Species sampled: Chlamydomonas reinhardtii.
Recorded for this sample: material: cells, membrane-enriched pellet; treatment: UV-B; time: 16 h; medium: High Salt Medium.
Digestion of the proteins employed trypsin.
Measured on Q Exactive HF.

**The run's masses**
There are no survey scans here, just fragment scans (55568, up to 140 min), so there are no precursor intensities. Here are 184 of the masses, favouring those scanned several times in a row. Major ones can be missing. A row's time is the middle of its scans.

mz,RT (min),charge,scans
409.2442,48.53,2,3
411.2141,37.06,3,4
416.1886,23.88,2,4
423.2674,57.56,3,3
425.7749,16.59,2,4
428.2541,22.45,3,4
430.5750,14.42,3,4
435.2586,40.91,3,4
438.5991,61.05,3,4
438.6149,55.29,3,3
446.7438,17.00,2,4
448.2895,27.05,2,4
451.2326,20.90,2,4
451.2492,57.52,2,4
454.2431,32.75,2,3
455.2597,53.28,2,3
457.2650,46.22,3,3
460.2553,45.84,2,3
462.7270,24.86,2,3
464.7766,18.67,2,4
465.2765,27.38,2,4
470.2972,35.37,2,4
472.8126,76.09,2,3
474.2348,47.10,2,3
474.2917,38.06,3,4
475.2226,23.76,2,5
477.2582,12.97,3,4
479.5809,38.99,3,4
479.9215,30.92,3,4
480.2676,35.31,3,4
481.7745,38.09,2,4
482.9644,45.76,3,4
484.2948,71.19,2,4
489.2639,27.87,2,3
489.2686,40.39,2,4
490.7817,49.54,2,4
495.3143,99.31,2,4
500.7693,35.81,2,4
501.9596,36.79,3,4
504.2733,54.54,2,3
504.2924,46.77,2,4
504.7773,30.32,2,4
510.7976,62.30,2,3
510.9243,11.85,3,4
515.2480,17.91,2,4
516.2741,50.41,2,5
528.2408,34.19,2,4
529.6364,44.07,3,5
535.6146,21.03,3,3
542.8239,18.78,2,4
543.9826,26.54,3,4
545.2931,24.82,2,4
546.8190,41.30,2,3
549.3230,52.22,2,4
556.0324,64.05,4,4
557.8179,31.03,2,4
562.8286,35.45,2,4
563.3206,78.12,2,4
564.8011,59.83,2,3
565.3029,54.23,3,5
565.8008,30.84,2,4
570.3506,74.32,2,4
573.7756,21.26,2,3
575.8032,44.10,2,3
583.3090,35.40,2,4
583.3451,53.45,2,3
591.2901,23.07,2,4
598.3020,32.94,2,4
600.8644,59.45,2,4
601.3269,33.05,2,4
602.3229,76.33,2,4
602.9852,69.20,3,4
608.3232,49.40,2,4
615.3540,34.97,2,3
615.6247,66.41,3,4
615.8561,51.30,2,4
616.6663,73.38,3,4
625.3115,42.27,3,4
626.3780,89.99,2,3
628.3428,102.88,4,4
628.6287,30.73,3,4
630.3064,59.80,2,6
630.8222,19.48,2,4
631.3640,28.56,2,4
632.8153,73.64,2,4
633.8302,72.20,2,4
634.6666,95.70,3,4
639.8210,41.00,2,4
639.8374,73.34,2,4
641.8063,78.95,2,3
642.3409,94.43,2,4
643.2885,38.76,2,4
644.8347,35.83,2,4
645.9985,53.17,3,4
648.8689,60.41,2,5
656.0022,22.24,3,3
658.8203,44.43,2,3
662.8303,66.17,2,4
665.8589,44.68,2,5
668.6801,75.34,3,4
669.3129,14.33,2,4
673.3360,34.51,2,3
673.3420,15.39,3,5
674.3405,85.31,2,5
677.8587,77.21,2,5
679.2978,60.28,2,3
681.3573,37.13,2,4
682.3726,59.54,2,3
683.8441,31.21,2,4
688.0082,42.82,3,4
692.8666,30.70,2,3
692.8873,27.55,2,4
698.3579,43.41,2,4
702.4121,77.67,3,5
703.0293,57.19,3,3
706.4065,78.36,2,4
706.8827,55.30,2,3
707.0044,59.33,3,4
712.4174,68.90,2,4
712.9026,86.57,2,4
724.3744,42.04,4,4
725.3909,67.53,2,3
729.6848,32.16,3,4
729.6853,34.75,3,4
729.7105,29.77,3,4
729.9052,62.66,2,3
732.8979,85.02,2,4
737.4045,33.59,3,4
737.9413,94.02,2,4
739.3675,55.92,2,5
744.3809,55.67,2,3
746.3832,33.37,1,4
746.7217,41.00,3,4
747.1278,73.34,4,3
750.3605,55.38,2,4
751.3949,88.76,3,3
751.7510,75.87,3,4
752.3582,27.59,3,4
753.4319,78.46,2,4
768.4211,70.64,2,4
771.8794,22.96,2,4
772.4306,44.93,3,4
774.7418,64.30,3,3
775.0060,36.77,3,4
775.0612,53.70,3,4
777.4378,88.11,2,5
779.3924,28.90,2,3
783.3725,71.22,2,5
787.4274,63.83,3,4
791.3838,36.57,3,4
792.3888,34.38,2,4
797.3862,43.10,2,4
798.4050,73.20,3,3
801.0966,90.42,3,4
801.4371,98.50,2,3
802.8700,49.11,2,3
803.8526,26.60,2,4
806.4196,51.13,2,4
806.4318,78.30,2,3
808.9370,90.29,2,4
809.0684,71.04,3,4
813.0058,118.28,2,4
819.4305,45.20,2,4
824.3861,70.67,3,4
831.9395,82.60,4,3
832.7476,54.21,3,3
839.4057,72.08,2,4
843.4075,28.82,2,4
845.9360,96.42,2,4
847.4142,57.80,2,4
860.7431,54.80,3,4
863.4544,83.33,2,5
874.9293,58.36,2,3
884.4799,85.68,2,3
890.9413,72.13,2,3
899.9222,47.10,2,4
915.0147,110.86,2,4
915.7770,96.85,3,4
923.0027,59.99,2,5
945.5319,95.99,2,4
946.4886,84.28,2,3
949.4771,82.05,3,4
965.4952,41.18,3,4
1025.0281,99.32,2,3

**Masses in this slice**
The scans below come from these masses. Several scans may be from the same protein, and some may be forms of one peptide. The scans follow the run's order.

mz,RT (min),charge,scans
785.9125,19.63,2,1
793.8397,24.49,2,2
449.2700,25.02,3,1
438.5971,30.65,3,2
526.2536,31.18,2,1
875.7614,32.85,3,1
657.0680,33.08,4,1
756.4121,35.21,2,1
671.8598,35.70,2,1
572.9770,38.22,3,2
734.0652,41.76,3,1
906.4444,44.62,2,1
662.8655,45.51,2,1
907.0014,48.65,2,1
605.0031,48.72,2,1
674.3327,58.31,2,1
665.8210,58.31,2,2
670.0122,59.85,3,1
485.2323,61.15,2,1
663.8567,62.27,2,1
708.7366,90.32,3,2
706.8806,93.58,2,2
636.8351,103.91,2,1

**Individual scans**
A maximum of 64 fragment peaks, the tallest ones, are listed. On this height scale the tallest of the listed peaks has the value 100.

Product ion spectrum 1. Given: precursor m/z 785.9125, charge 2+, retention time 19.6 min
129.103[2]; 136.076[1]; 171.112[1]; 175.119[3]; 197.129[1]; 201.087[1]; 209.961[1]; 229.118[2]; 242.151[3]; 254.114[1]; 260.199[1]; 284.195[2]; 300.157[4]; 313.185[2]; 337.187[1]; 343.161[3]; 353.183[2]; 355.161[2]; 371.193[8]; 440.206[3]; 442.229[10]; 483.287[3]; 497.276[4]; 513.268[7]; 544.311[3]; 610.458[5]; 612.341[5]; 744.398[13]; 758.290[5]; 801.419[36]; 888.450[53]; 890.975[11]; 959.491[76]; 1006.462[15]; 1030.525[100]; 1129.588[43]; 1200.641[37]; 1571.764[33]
Explained peaks: 175.119 (y1) | 744.398 (y8) | 801.419 (y9) | 888.450 (y10) | 959.491 (y11) | 1030.525 (y12) | 1129.588 (y13) | 1200.641 (y14) | 242.151 (b3) | 371.193 (b4) | 442.229 (b5) | 612.341 (b7) | 353.183 (b4-18) | 171.112 (internal-AV) | 201.087 (internal-EA) | 229.118 (internal-VE) | 300.157 (internal-AVE) | 313.185 (internal-AVAA)
Candidates:
* AAVEAVAASGEAGAAAVR (prob. 99%)
Protein: magnesium chelatase (CHLRE_11g477625v5, A0A2K3D8F4)

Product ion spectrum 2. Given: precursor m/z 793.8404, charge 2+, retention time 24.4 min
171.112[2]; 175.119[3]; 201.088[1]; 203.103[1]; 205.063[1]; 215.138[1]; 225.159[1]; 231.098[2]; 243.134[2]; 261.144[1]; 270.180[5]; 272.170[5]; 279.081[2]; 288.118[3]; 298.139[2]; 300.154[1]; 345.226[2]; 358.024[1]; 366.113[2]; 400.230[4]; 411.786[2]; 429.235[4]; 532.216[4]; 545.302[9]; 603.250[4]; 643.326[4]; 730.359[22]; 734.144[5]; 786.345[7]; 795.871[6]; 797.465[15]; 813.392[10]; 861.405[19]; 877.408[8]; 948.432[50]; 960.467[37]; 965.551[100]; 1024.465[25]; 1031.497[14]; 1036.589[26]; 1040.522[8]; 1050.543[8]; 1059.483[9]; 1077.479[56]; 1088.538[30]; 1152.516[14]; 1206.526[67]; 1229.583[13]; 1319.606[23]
Explained peaks: 175.119 (y1) | 272.170 (y2) | 400.230 (y3) | 643.326 (y5) | 730.359 (y6) | 877.408 (y7) | 1024.465 (y8) | 1152.516 (y10) | 231.098 (b2) | 288.118 (b3) | 813.392 (y7-64) | 960.467 (y8-64) | 1031.497 (y9-64) | 1077.479 (y9-18) | 203.103 (a2)
Candidates:
* TEGM[Oxidation]GAFM[Oxidation]SGWQPR (prob. 99%)
Protein: Mitochondrial carrier protein (CHLRE_06g286250v5, A0A2K3DQ02)

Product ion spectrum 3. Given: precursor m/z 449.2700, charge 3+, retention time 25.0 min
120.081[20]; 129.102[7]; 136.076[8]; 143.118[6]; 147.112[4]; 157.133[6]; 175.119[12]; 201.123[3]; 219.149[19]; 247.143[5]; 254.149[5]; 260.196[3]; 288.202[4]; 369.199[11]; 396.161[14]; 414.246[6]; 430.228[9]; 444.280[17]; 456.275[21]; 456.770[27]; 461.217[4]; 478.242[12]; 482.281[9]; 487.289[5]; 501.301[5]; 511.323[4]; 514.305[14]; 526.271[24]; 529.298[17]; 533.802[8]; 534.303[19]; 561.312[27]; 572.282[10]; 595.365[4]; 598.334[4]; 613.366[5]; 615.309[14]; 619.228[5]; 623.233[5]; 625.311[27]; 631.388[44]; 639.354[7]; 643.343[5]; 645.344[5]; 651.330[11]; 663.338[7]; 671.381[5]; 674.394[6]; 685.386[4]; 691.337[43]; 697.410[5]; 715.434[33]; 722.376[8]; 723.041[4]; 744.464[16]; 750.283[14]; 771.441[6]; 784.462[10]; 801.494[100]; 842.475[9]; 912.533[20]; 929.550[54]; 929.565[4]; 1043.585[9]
Explained peaks: 175.119 (y1) | 631.388 (y5) | 744.464 (y6) | 801.494 (y7) | 929.550 (y8) | 247.143 (b2) | 1043.585 (b10) | 784.462 (y7-17) | 912.533 (y8-17) | 456.275 (y8-18^2) | 456.770 (y8-17^2) | 219.149 (a2) | 120.081 (Imm-F)
Candidates:
* FVAVQGITNIKR (prob. 99%)
Protein: Aminoacyl-transfer RNA synthetases class-II family profile domain-containing protein (CHLRE_02g142352v5, A0A2K3E417)

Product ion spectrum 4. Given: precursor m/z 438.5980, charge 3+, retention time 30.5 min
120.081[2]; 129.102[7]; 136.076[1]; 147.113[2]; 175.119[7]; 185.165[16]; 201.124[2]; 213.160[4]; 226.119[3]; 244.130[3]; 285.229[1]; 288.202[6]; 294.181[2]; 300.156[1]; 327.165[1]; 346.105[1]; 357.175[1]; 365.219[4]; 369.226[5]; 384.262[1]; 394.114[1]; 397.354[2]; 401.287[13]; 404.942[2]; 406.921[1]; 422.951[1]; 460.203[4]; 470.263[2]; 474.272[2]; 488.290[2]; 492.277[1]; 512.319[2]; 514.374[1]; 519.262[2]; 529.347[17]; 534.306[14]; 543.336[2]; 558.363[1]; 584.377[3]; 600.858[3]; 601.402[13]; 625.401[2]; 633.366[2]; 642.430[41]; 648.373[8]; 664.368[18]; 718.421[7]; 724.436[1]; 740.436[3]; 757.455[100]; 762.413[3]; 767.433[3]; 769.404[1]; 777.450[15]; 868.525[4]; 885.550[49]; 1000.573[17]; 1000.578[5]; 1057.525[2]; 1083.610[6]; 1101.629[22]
Explained peaks: 175.119 (y1) | 288.202 (y2) | 401.287 (y3) | 529.347 (y4) | 642.430 (y5) | 757.455 (y6) | 885.550 (y7) | 1000.578 (y8) | 1101.629 (y9) | 213.160 (b2) | 384.262 (y3-17) | 512.319 (y4-17) | 625.401 (y5-17) | 740.436 (y6-17) | 868.525 (y7-17) | 492.277 (y8-17^2) | 1083.610 (y9-18) | 767.433 (b7-18) | 185.165 (a2) | 201.124 (internal-VT) | 244.130 (internal-DK) | 357.175 (internal-DLQ) | 460.203 (internal-TDKD) | 470.263 (internal-DLQL)
Candidates:
* LVTDKDLQLIR (prob. 99%)
Protein: V-type proton ATPase subunit H (CHLRE_01g027800v5, A8HQ97)

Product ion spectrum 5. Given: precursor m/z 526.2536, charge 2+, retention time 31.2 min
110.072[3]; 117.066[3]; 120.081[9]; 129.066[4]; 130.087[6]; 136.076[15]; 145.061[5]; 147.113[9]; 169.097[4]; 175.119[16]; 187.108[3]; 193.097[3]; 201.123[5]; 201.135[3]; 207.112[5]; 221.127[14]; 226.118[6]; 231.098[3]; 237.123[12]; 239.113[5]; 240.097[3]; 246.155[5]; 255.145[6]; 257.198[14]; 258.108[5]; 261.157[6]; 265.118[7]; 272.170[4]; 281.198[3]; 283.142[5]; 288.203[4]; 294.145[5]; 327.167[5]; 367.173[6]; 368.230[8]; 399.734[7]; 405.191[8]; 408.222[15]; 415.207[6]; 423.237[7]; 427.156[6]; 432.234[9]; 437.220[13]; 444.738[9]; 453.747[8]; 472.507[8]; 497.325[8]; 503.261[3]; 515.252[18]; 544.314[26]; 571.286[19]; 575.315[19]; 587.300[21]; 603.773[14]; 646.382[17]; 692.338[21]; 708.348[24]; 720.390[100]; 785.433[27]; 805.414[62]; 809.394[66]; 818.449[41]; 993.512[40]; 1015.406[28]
Explained peaks: nothing assigned
Candidates: no peptide assigned

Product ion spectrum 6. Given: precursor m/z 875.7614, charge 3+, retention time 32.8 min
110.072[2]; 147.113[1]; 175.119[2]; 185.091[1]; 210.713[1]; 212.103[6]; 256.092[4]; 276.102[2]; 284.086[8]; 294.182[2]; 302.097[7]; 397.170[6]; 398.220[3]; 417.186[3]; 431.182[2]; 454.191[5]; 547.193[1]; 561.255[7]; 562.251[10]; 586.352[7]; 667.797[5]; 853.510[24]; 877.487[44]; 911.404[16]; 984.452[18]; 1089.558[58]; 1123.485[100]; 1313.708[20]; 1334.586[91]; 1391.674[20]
Explained peaks: 175.119 (y1) | 877.487 (y7) | 1089.558 (y9) | 1391.674 (y12) | 398.220 (b3) | 984.452 (b8) | 561.255 (b9^2) | 110.072 (Imm-H)
Candidates:
* LFHQQSDQHLSSQPDPYTVLER (prob. 90%)
Protein: V-type proton ATPase subunit H (CHLRE_01g027800v5, A8HQ97)

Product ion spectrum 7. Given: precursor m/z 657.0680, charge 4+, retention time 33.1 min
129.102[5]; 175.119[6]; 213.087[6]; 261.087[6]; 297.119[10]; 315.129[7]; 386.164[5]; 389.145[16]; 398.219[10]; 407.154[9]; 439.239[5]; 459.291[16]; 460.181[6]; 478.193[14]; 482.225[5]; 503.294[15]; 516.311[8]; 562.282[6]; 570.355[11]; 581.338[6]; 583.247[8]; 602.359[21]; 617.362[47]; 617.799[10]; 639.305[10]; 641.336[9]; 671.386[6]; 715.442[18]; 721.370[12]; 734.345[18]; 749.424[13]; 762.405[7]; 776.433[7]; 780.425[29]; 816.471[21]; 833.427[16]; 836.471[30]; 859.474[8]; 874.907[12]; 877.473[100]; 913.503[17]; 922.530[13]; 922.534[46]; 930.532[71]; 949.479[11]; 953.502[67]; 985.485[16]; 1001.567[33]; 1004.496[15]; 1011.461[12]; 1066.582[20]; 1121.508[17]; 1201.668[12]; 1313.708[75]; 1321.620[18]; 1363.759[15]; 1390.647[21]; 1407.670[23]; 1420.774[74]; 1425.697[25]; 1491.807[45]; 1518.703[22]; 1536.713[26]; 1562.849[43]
The same neutral mass as scan 6, in a different charge state and at about the same time. Recurring here: that scan's b3, y1 and y7.
Explained peaks: 175.119 (y1) | 516.311 (y4) | 617.362 (y5) | 780.425 (y6) | 877.473 (y7) | 439.239 (y7^2) | 398.219 (b3) | 1121.508 (b9) | 617.799 (b10^2) | 1321.620 (b11) | 1536.713 (b13) | 874.907 (b15^2) | 762.405 (y6-18) | 859.474 (y7-18) | 1390.647 (b12-18) | 1518.703 (b13-18)
Candidates:
* LFHQQSDQHLSSQPDPYTVLER (prob. 90%)
Protein: V-type proton ATPase subunit H (CHLRE_01g027800v5, A8HQ97)

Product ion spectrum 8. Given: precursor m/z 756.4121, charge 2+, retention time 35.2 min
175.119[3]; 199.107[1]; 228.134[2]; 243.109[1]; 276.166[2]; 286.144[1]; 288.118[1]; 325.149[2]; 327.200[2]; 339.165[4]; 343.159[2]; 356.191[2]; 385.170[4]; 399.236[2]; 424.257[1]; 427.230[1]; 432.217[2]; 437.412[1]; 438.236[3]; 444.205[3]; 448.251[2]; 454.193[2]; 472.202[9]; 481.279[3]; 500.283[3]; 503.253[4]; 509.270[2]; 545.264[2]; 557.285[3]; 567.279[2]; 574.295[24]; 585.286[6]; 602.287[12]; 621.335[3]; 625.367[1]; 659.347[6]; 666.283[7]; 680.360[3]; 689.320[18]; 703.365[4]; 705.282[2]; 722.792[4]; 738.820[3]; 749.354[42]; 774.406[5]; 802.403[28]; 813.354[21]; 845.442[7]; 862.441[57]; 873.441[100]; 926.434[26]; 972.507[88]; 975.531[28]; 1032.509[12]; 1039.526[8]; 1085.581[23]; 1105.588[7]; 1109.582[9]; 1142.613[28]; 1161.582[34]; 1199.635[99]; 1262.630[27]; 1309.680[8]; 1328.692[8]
Explained peaks: 175.119 (y1) | 432.217 (y4) | 503.253 (y5) | 574.295 (y6) | 689.320 (y7) | 802.403 (y8) | 873.441 (y9) | 972.507 (y10) | 1085.581 (y11) | 1142.613 (y12) | 1199.635 (y13) | 427.230 (b5) | 1309.680 (y14-18) | 399.236 (a5) | 228.134 (internal-GGL) | 243.109 (internal-QGG) | 327.200 (internal-GGLV) | 356.191 (internal-QGGL)
Candidates:
* IAQGGLVALDAAGAER (prob. 99%)
Protein: Aminoacyl-transfer RNA synthetases class-II family profile domain-containing protein (CHLRE_02g142352v5, A0A2K3E417)
Looks chimeric with: SPTGEIIFGGETM[Oxidation]R [z=2] - 343.159 (b4) | 472.202 (b5) | 585.286 (b6) | 666.283 (y6) | 813.354 (y7) | 845.442 (b8) | 926.434 (y8) | 1039.526 (y9)

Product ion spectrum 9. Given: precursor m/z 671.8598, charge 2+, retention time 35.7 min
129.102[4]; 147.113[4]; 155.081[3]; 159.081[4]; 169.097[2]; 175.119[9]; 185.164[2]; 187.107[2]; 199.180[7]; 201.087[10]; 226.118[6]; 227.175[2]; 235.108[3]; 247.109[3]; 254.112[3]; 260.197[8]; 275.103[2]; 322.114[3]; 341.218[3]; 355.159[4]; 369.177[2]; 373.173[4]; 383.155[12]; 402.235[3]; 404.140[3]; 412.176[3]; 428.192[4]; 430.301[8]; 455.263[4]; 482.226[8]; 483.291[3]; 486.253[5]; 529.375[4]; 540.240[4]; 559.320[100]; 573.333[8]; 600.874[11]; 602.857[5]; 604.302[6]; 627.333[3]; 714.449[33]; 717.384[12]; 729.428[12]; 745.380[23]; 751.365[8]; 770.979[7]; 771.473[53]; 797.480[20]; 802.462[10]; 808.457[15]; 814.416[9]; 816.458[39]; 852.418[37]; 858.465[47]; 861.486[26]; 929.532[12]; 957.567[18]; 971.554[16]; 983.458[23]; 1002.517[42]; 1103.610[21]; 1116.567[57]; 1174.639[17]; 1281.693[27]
Explained peaks: 147.113 (y1) | 260.197 (y2) | 430.301 (y4) | 529.375 (y5) | 714.449 (y7) | 861.486 (y8) | 254.112 (b3) | 383.155 (b4) | 482.226 (b5) | 129.102 (y1-18) | 155.081 (a2) | 226.118 (a3) | 355.159 (a4)
Candidates:
* [Gln->pyro-Glu]-QAAEVM[Oxidation]GQVGIIK (prob. 90%)
Protein: V-type proton ATPase subunit H (CHLRE_01g027800v5, A8HQ97)

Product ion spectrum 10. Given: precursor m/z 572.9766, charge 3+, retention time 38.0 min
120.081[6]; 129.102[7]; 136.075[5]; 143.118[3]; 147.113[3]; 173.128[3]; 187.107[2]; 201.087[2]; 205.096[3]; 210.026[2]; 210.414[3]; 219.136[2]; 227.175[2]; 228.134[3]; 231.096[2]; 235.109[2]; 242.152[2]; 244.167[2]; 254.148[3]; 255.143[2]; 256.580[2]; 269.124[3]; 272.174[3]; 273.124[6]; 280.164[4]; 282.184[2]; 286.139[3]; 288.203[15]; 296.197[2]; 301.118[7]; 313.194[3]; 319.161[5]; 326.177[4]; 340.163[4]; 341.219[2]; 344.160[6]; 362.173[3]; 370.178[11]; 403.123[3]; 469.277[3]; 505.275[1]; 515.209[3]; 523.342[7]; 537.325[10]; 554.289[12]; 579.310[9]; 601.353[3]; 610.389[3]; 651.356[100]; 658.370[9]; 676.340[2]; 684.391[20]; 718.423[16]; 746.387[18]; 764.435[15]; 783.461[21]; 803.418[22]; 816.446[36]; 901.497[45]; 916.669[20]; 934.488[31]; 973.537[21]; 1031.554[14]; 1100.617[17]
Explained peaks: 272.174 (y2) | 651.356 (y6) | 326.177 (y6^2) | 764.435 (y7) | 901.497 (y8) | 1100.617 (y10) | 228.134 (b3) | 255.143 (y2-17) | 129.102 (a2) | 120.081 (Imm-F)
Candidates:
* VGAEFLAQHLPPGQPR (prob. 90%)
Protein: Aspartate aminotransferase (CHLRE_09g387726v5, A8J129)

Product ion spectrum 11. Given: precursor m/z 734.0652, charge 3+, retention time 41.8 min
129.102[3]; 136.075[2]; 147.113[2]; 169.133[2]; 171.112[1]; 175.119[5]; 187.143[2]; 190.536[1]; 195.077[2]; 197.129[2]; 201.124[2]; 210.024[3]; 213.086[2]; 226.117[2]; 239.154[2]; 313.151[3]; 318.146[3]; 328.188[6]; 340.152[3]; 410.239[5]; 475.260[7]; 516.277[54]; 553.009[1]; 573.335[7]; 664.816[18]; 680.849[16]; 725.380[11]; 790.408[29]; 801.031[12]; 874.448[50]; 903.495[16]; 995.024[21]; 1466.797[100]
Explained peaks: nothing assigned
Candidates: no peptide assigned

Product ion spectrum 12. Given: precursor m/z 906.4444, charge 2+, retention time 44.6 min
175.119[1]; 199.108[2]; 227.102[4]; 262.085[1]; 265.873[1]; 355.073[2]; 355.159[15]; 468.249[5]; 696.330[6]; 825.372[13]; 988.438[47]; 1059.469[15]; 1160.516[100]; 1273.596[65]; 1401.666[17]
Explained peaks: 175.119 (y1) | 696.330 (y6) | 825.372 (y7) | 988.438 (y8) | 1059.469 (y9) | 1160.516 (y10) | 1273.596 (y11) | 1401.666 (y12) | 199.108 (internal-PE-28) | 227.102 (internal-PE) | 355.159 (internal-PEQ)
Candidates:
* LAPEQLTAYEAYSAER (prob. 99%)
Protein: Uncharacterized protein (CHLRE_04g225400v5, A0A2K3DUJ3)

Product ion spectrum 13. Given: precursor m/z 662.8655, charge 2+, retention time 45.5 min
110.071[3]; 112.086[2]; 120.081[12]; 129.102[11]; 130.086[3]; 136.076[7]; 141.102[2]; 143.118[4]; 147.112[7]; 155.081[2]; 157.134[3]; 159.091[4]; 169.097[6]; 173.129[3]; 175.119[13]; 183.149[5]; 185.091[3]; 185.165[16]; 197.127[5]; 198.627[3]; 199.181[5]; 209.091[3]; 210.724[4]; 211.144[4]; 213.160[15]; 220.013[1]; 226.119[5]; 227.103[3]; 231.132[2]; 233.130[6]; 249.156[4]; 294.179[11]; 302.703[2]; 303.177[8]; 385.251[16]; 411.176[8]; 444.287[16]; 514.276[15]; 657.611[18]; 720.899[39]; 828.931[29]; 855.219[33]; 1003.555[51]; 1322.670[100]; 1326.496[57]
Explained peaks: nothing assigned
Candidates: no confident match

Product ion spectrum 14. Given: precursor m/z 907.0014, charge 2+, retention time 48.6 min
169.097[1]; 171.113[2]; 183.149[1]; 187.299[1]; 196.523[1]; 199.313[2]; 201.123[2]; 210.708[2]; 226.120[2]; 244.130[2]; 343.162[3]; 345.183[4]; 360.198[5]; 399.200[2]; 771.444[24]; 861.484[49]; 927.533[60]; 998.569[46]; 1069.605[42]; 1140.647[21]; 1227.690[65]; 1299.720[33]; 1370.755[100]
Explained peaks: 360.198 (y4) | 771.444 (y9) | 927.533 (y11) | 998.569 (y12) | 1069.605 (y13) | 1140.647 (y14) | 171.113 (b2) | 201.123 (internal-LS)
Candidates:
* AVLSSGASAAAGVGALAVAGGR (prob. 90%)
Protein: Aminoacyl-transfer RNA synthetases class-II family profile domain-containing protein (CHLRE_02g142352v5, A0A2K3E417)

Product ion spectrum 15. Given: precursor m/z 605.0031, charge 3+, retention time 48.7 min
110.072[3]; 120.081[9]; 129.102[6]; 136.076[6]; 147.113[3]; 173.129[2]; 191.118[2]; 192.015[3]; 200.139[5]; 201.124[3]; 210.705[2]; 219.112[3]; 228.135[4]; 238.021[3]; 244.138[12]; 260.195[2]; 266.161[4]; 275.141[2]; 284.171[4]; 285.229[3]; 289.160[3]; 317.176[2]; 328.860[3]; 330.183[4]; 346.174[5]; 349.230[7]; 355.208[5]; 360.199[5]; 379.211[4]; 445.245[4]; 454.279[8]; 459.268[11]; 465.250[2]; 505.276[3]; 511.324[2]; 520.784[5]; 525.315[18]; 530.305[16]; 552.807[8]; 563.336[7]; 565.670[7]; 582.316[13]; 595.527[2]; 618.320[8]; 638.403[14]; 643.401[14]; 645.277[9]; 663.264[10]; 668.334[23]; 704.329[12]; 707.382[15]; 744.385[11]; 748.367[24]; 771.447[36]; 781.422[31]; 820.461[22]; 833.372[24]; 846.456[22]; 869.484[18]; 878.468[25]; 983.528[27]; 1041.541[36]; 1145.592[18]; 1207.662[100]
Explained peaks: 289.160 (y3) | 360.199 (y4) | 459.268 (y5) | 530.305 (y6) | 771.447 (y9) | 744.385 (b9)
Candidates:
* AVLSSGASAAAGVGALAVAGGR (prob. 90%)
Protein: Aminoacyl-transfer RNA synthetases class-II family profile domain-containing protein (CHLRE_02g142352v5, A0A2K3E417)

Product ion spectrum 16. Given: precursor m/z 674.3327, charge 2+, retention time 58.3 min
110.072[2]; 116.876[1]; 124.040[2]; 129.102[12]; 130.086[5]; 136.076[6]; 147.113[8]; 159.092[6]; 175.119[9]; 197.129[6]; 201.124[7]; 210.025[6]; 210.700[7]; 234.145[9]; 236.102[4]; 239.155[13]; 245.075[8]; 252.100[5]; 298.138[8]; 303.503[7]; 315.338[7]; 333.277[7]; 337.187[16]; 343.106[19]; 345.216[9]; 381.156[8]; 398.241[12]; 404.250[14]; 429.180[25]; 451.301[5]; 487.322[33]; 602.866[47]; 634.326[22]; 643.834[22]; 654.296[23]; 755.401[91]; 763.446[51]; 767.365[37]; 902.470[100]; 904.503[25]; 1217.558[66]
Explained peaks: 147.113 (y1) | 234.145 (y2) | 404.250 (y4) | 755.401 (y7) | 902.470 (y8) | 129.102 (y1-18) | 130.086 (y1-17) | 429.180 (b4-17) | 136.076 (Imm-Y)
Candidates:
* QIGM[Oxidation]FSYTGLSK (prob. 90%)
Protein: Aspartate aminotransferase (CHLRE_09g387726v5, A8J129)

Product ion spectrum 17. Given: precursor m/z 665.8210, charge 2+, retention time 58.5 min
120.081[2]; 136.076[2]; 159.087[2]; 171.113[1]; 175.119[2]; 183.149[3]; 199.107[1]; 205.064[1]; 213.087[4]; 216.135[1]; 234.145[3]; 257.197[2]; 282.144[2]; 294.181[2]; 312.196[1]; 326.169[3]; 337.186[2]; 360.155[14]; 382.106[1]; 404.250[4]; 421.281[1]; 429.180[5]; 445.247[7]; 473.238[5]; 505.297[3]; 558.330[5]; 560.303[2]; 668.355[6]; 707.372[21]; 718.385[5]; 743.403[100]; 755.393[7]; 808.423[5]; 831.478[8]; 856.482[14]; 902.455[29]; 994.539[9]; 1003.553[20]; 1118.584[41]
Against scan 16, this peptide measures about 17.02 Da lighter. Shared peaks include that scan's y2, y4, y7 and y8.
Explained peaks: 234.145 (y2) | 404.250 (y4) | 505.297 (y5) | 668.355 (y6) | 755.393 (y7) | 902.455 (y8) | 282.144 (b3) | 429.180 (b4) | 216.135 (y2-18) | 326.169 (y6-17^2) | 120.081 (Imm-F) | 136.076 (Imm-Y)
Candidates:
* [Gln->pyro-Glu]-QIGM[Oxidation]FSYTGLSK (prob. 99%)
Protein: Aspartate aminotransferase (CHLRE_09g387726v5, A8J129)
Looks chimeric with: LPDFLPETAAVR [z=2] - 175.119 (y1) | 473.238 (b4) | 743.403 (y7) | 856.482 (y8) | 1003.553 (y9) | 1118.584 (y10)

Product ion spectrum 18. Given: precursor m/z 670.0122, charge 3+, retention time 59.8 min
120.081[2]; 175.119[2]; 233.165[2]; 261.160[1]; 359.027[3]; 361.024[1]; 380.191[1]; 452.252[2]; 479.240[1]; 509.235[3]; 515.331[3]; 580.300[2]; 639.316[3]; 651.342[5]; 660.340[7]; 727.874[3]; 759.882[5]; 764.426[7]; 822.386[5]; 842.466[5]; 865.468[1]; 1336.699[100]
Explained peaks: 452.252 (y4) | 580.300 (y5) | 651.342 (y6) | 764.426 (y7) | 759.882 (y14^2) | 261.160 (b2) | 233.165 (a2) | 120.081 (Imm-F)
Candidates:
* LFASAPGPQEM[Oxidation]VLAQSFAK (prob. 90%)
Protein: Aspartate aminotransferase (CHLRE_09g387726v5, A8J129)

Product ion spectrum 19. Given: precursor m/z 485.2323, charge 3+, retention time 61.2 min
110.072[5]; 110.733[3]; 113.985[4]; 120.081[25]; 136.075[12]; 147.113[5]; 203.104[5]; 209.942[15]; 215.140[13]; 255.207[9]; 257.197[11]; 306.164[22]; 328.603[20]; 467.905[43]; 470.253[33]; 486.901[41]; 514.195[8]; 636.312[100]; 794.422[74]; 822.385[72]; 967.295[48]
Explained peaks: nothing assigned
Candidates: unidentified

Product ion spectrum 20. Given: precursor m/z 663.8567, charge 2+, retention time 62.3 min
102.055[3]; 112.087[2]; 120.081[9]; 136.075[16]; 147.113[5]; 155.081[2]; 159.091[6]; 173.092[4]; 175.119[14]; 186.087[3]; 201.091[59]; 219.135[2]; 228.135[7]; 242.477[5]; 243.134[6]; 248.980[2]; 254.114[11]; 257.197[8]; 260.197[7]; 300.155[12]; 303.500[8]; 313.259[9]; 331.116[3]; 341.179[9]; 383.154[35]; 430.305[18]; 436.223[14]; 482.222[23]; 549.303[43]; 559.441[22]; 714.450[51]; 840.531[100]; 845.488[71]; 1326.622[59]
Relative to scan 9, this peptide measures about 16.01 Da lighter. Recurring here: scan 9's b3, b4, b5, y1, y2, y4 and y7. Shifted by that mass: that scan's y8 to 845.488.
Explained peaks: 147.113 (y1) | 260.197 (y2) | 430.305 (y4) | 714.450 (y7) | 845.488 (y8) | 254.114 (b3) | 383.154 (b4) | 482.222 (b5) | 155.081 (a2) | 300.155 (internal-AEV) | 102.055 (Imm-E)
Candidates:
* [Gln->pyro-Glu]-QAAEVMGQVGIIK (prob. 99%)
Protein: V-type proton ATPase subunit H (CHLRE_01g027800v5, A8HQ97)

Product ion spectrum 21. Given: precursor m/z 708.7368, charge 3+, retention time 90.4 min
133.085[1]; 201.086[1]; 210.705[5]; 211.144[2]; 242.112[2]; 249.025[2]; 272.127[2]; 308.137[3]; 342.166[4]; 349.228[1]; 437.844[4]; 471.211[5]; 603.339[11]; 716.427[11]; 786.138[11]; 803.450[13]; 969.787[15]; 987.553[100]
Explained peaks: 603.339 (y5) | 716.427 (y6) | 803.450 (y7) | 987.553 (y9) | 242.112 (b3-18) | 211.144 (internal-PL)
Candidates:
* GTTVLSAPSPLLPSSLVELSR (prob. 60%)
* another sequence or form (prob. 40%)
Protein: Aminoacyl-transfer RNA synthetases class-II family profile domain-containing protein (CHLRE_02g142352v5, A0A2K3E417), if the peptide is right

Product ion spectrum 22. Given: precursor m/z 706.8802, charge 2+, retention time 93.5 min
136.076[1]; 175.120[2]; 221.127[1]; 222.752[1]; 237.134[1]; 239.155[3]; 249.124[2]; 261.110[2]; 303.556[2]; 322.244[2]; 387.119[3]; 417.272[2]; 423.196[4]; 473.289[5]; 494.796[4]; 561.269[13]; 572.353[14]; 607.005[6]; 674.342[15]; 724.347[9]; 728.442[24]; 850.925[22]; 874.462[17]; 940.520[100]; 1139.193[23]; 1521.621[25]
Explained peaks: 175.120 (y1) | 473.289 (y5) | 572.353 (y6) | 728.442 (y8) | 940.520 (y10) | 221.127 (internal-FT-28) | 249.124 (internal-FT)
Candidates:
* [Gln->pyro-Glu]-QLFTPDGVVGALGR (prob. 90%)
Protein: Plastid lipid-associated protein/fibrillin conserved domain-containing protein (CHLRE_16g674800v5, A0A2K3CVH1)

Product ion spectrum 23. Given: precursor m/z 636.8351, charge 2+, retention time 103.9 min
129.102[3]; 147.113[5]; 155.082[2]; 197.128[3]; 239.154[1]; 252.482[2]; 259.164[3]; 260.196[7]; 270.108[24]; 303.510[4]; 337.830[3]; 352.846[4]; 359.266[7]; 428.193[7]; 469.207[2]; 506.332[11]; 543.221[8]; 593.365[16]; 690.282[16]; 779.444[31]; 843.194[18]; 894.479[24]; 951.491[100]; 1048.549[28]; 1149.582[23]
Explained peaks: 147.113 (y1) | 260.196 (y2) | 359.266 (y3) | 506.332 (y4) | 593.365 (y5) | 779.444 (y6) | 894.479 (y7) | 951.491 (y8) | 1048.549 (y9) | 129.102 (y1-18) | 197.128 (a2) | 155.082 (internal-PG) | 270.108 (internal-PGD) | 543.221 (internal-PGDWS)
Candidates:
* [Gln->pyro-Glu]-QLPGDWSFVLK (prob. 99%)
Protein: Aspartate aminotransferase (CHLRE_09g387726v5, A8J129)

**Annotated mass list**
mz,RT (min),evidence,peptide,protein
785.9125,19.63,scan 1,AAVEAVAASGEAGAAAVR,magnesium chelatase (A0A2K3D8F4)
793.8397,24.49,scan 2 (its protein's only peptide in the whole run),TEGM[Oxidation]GAFM[Oxidation]SGWQPR,Mitochondrial carrier protein (A0A2K3DQ02) (rests on one peptide)
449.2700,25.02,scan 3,FVAVQGITNIKR,Aminoacyl-transfer RNA synthetases class-II family profile domain-containing protein (A0A2K3E417)
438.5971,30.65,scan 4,LVTDKDLQLIR,V-type proton ATPase subunit H (A8HQ97)
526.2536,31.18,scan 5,unassigned,-
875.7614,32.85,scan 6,LFHQQSDQHLSSQPDPYTVLER,V-type proton ATPase subunit H (A8HQ97)
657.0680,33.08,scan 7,LFHQQSDQHLSSQPDPYTVLER,V-type proton ATPase subunit H (A8HQ97)
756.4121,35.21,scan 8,IAQGGLVALDAAGAER,Aminoacyl-transfer RNA synthetases class-II family profile domain-containing protein (A0A2K3E417)
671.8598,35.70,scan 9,[Gln->pyro-Glu]-QAAEVM[Oxidation]GQVGIIK,V-type proton ATPase subunit H (A8HQ97)
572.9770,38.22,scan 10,VGAEFLAQHLPPGQPR,Aspartate aminotransferase (A8J129)
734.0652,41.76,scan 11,unassigned,-
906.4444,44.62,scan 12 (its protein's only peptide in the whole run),LAPEQLTAYEAYSAER,Uncharacterized protein (A0A2K3DUJ3) (rests on one peptide)
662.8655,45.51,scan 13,unassigned,-
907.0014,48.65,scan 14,AVLSSGASAAAGVGALAVAGGR,Aminoacyl-transfer RNA synthetases class-II family profile domain-containing protein (A0A2K3E417)
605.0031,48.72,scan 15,AVLSSGASAAAGVGALAVAGGR,Aminoacyl-transfer RNA synthetases class-II family profile domain-containing protein (A0A2K3E417)
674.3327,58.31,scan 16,QIGM[Oxidation]FSYTGLSK,Aspartate aminotransferase (A8J129)
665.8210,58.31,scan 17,[Gln->pyro-Glu]-QIGM[Oxidation]FSYTGLSK,Aspartate aminotransferase (A8J129)
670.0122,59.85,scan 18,LFASAPGPQEM[Oxidation]VLAQSFAK,Aspartate aminotransferase (A8J129)
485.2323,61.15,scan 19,unassigned,-
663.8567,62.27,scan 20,[Gln->pyro-Glu]-QAAEVMGQVGIIK,V-type proton ATPase subunit H (A8HQ97)
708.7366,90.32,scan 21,GTTVLSAPSPLLPSSLVELSR (uncertain),"Aminoacyl-transfer RNA synthetases class-II family profile domain-containing protein (A0A2K3E417), if the peptide is right"
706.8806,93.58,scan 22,[Gln->pyro-Glu]-QLFTPDGVVGALGR,Plastid lipid-associated protein/fibrillin conserved domain-containing protein (A0A2K3CVH1)
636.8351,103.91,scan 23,[Gln->pyro-Glu]-QLPGDWSFVLK,Aspartate aminotransferase (A8J129)

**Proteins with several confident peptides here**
- Scans 3, 8, 14 and 15: 3 peptides of Aminoacyl-transfer RNA synthetases class-II family profile domain-containing protein (CHLRE_02g142352v5, A0A2K3E417). These scans cover residues 23-38, 187-208 and 652-663 of its 912 residues. Scan 21 may belong here too.
- Scans 4, 6, 7, 9 and 20: 3 peptides of V-type proton ATPase subunit H (CHLRE_01g027800v5, A8HQ97). These scans cover residues 36-46, 104-125 and 252-264 of its 463 residues.
- Scans 10, 16, 17, 18 and 23: 4 peptides of Aspartate aminotransferase (CHLRE_09g387726v5, A8J129). These scans cover residues 134-149, 259-277 and 364-386 of its 433 residues.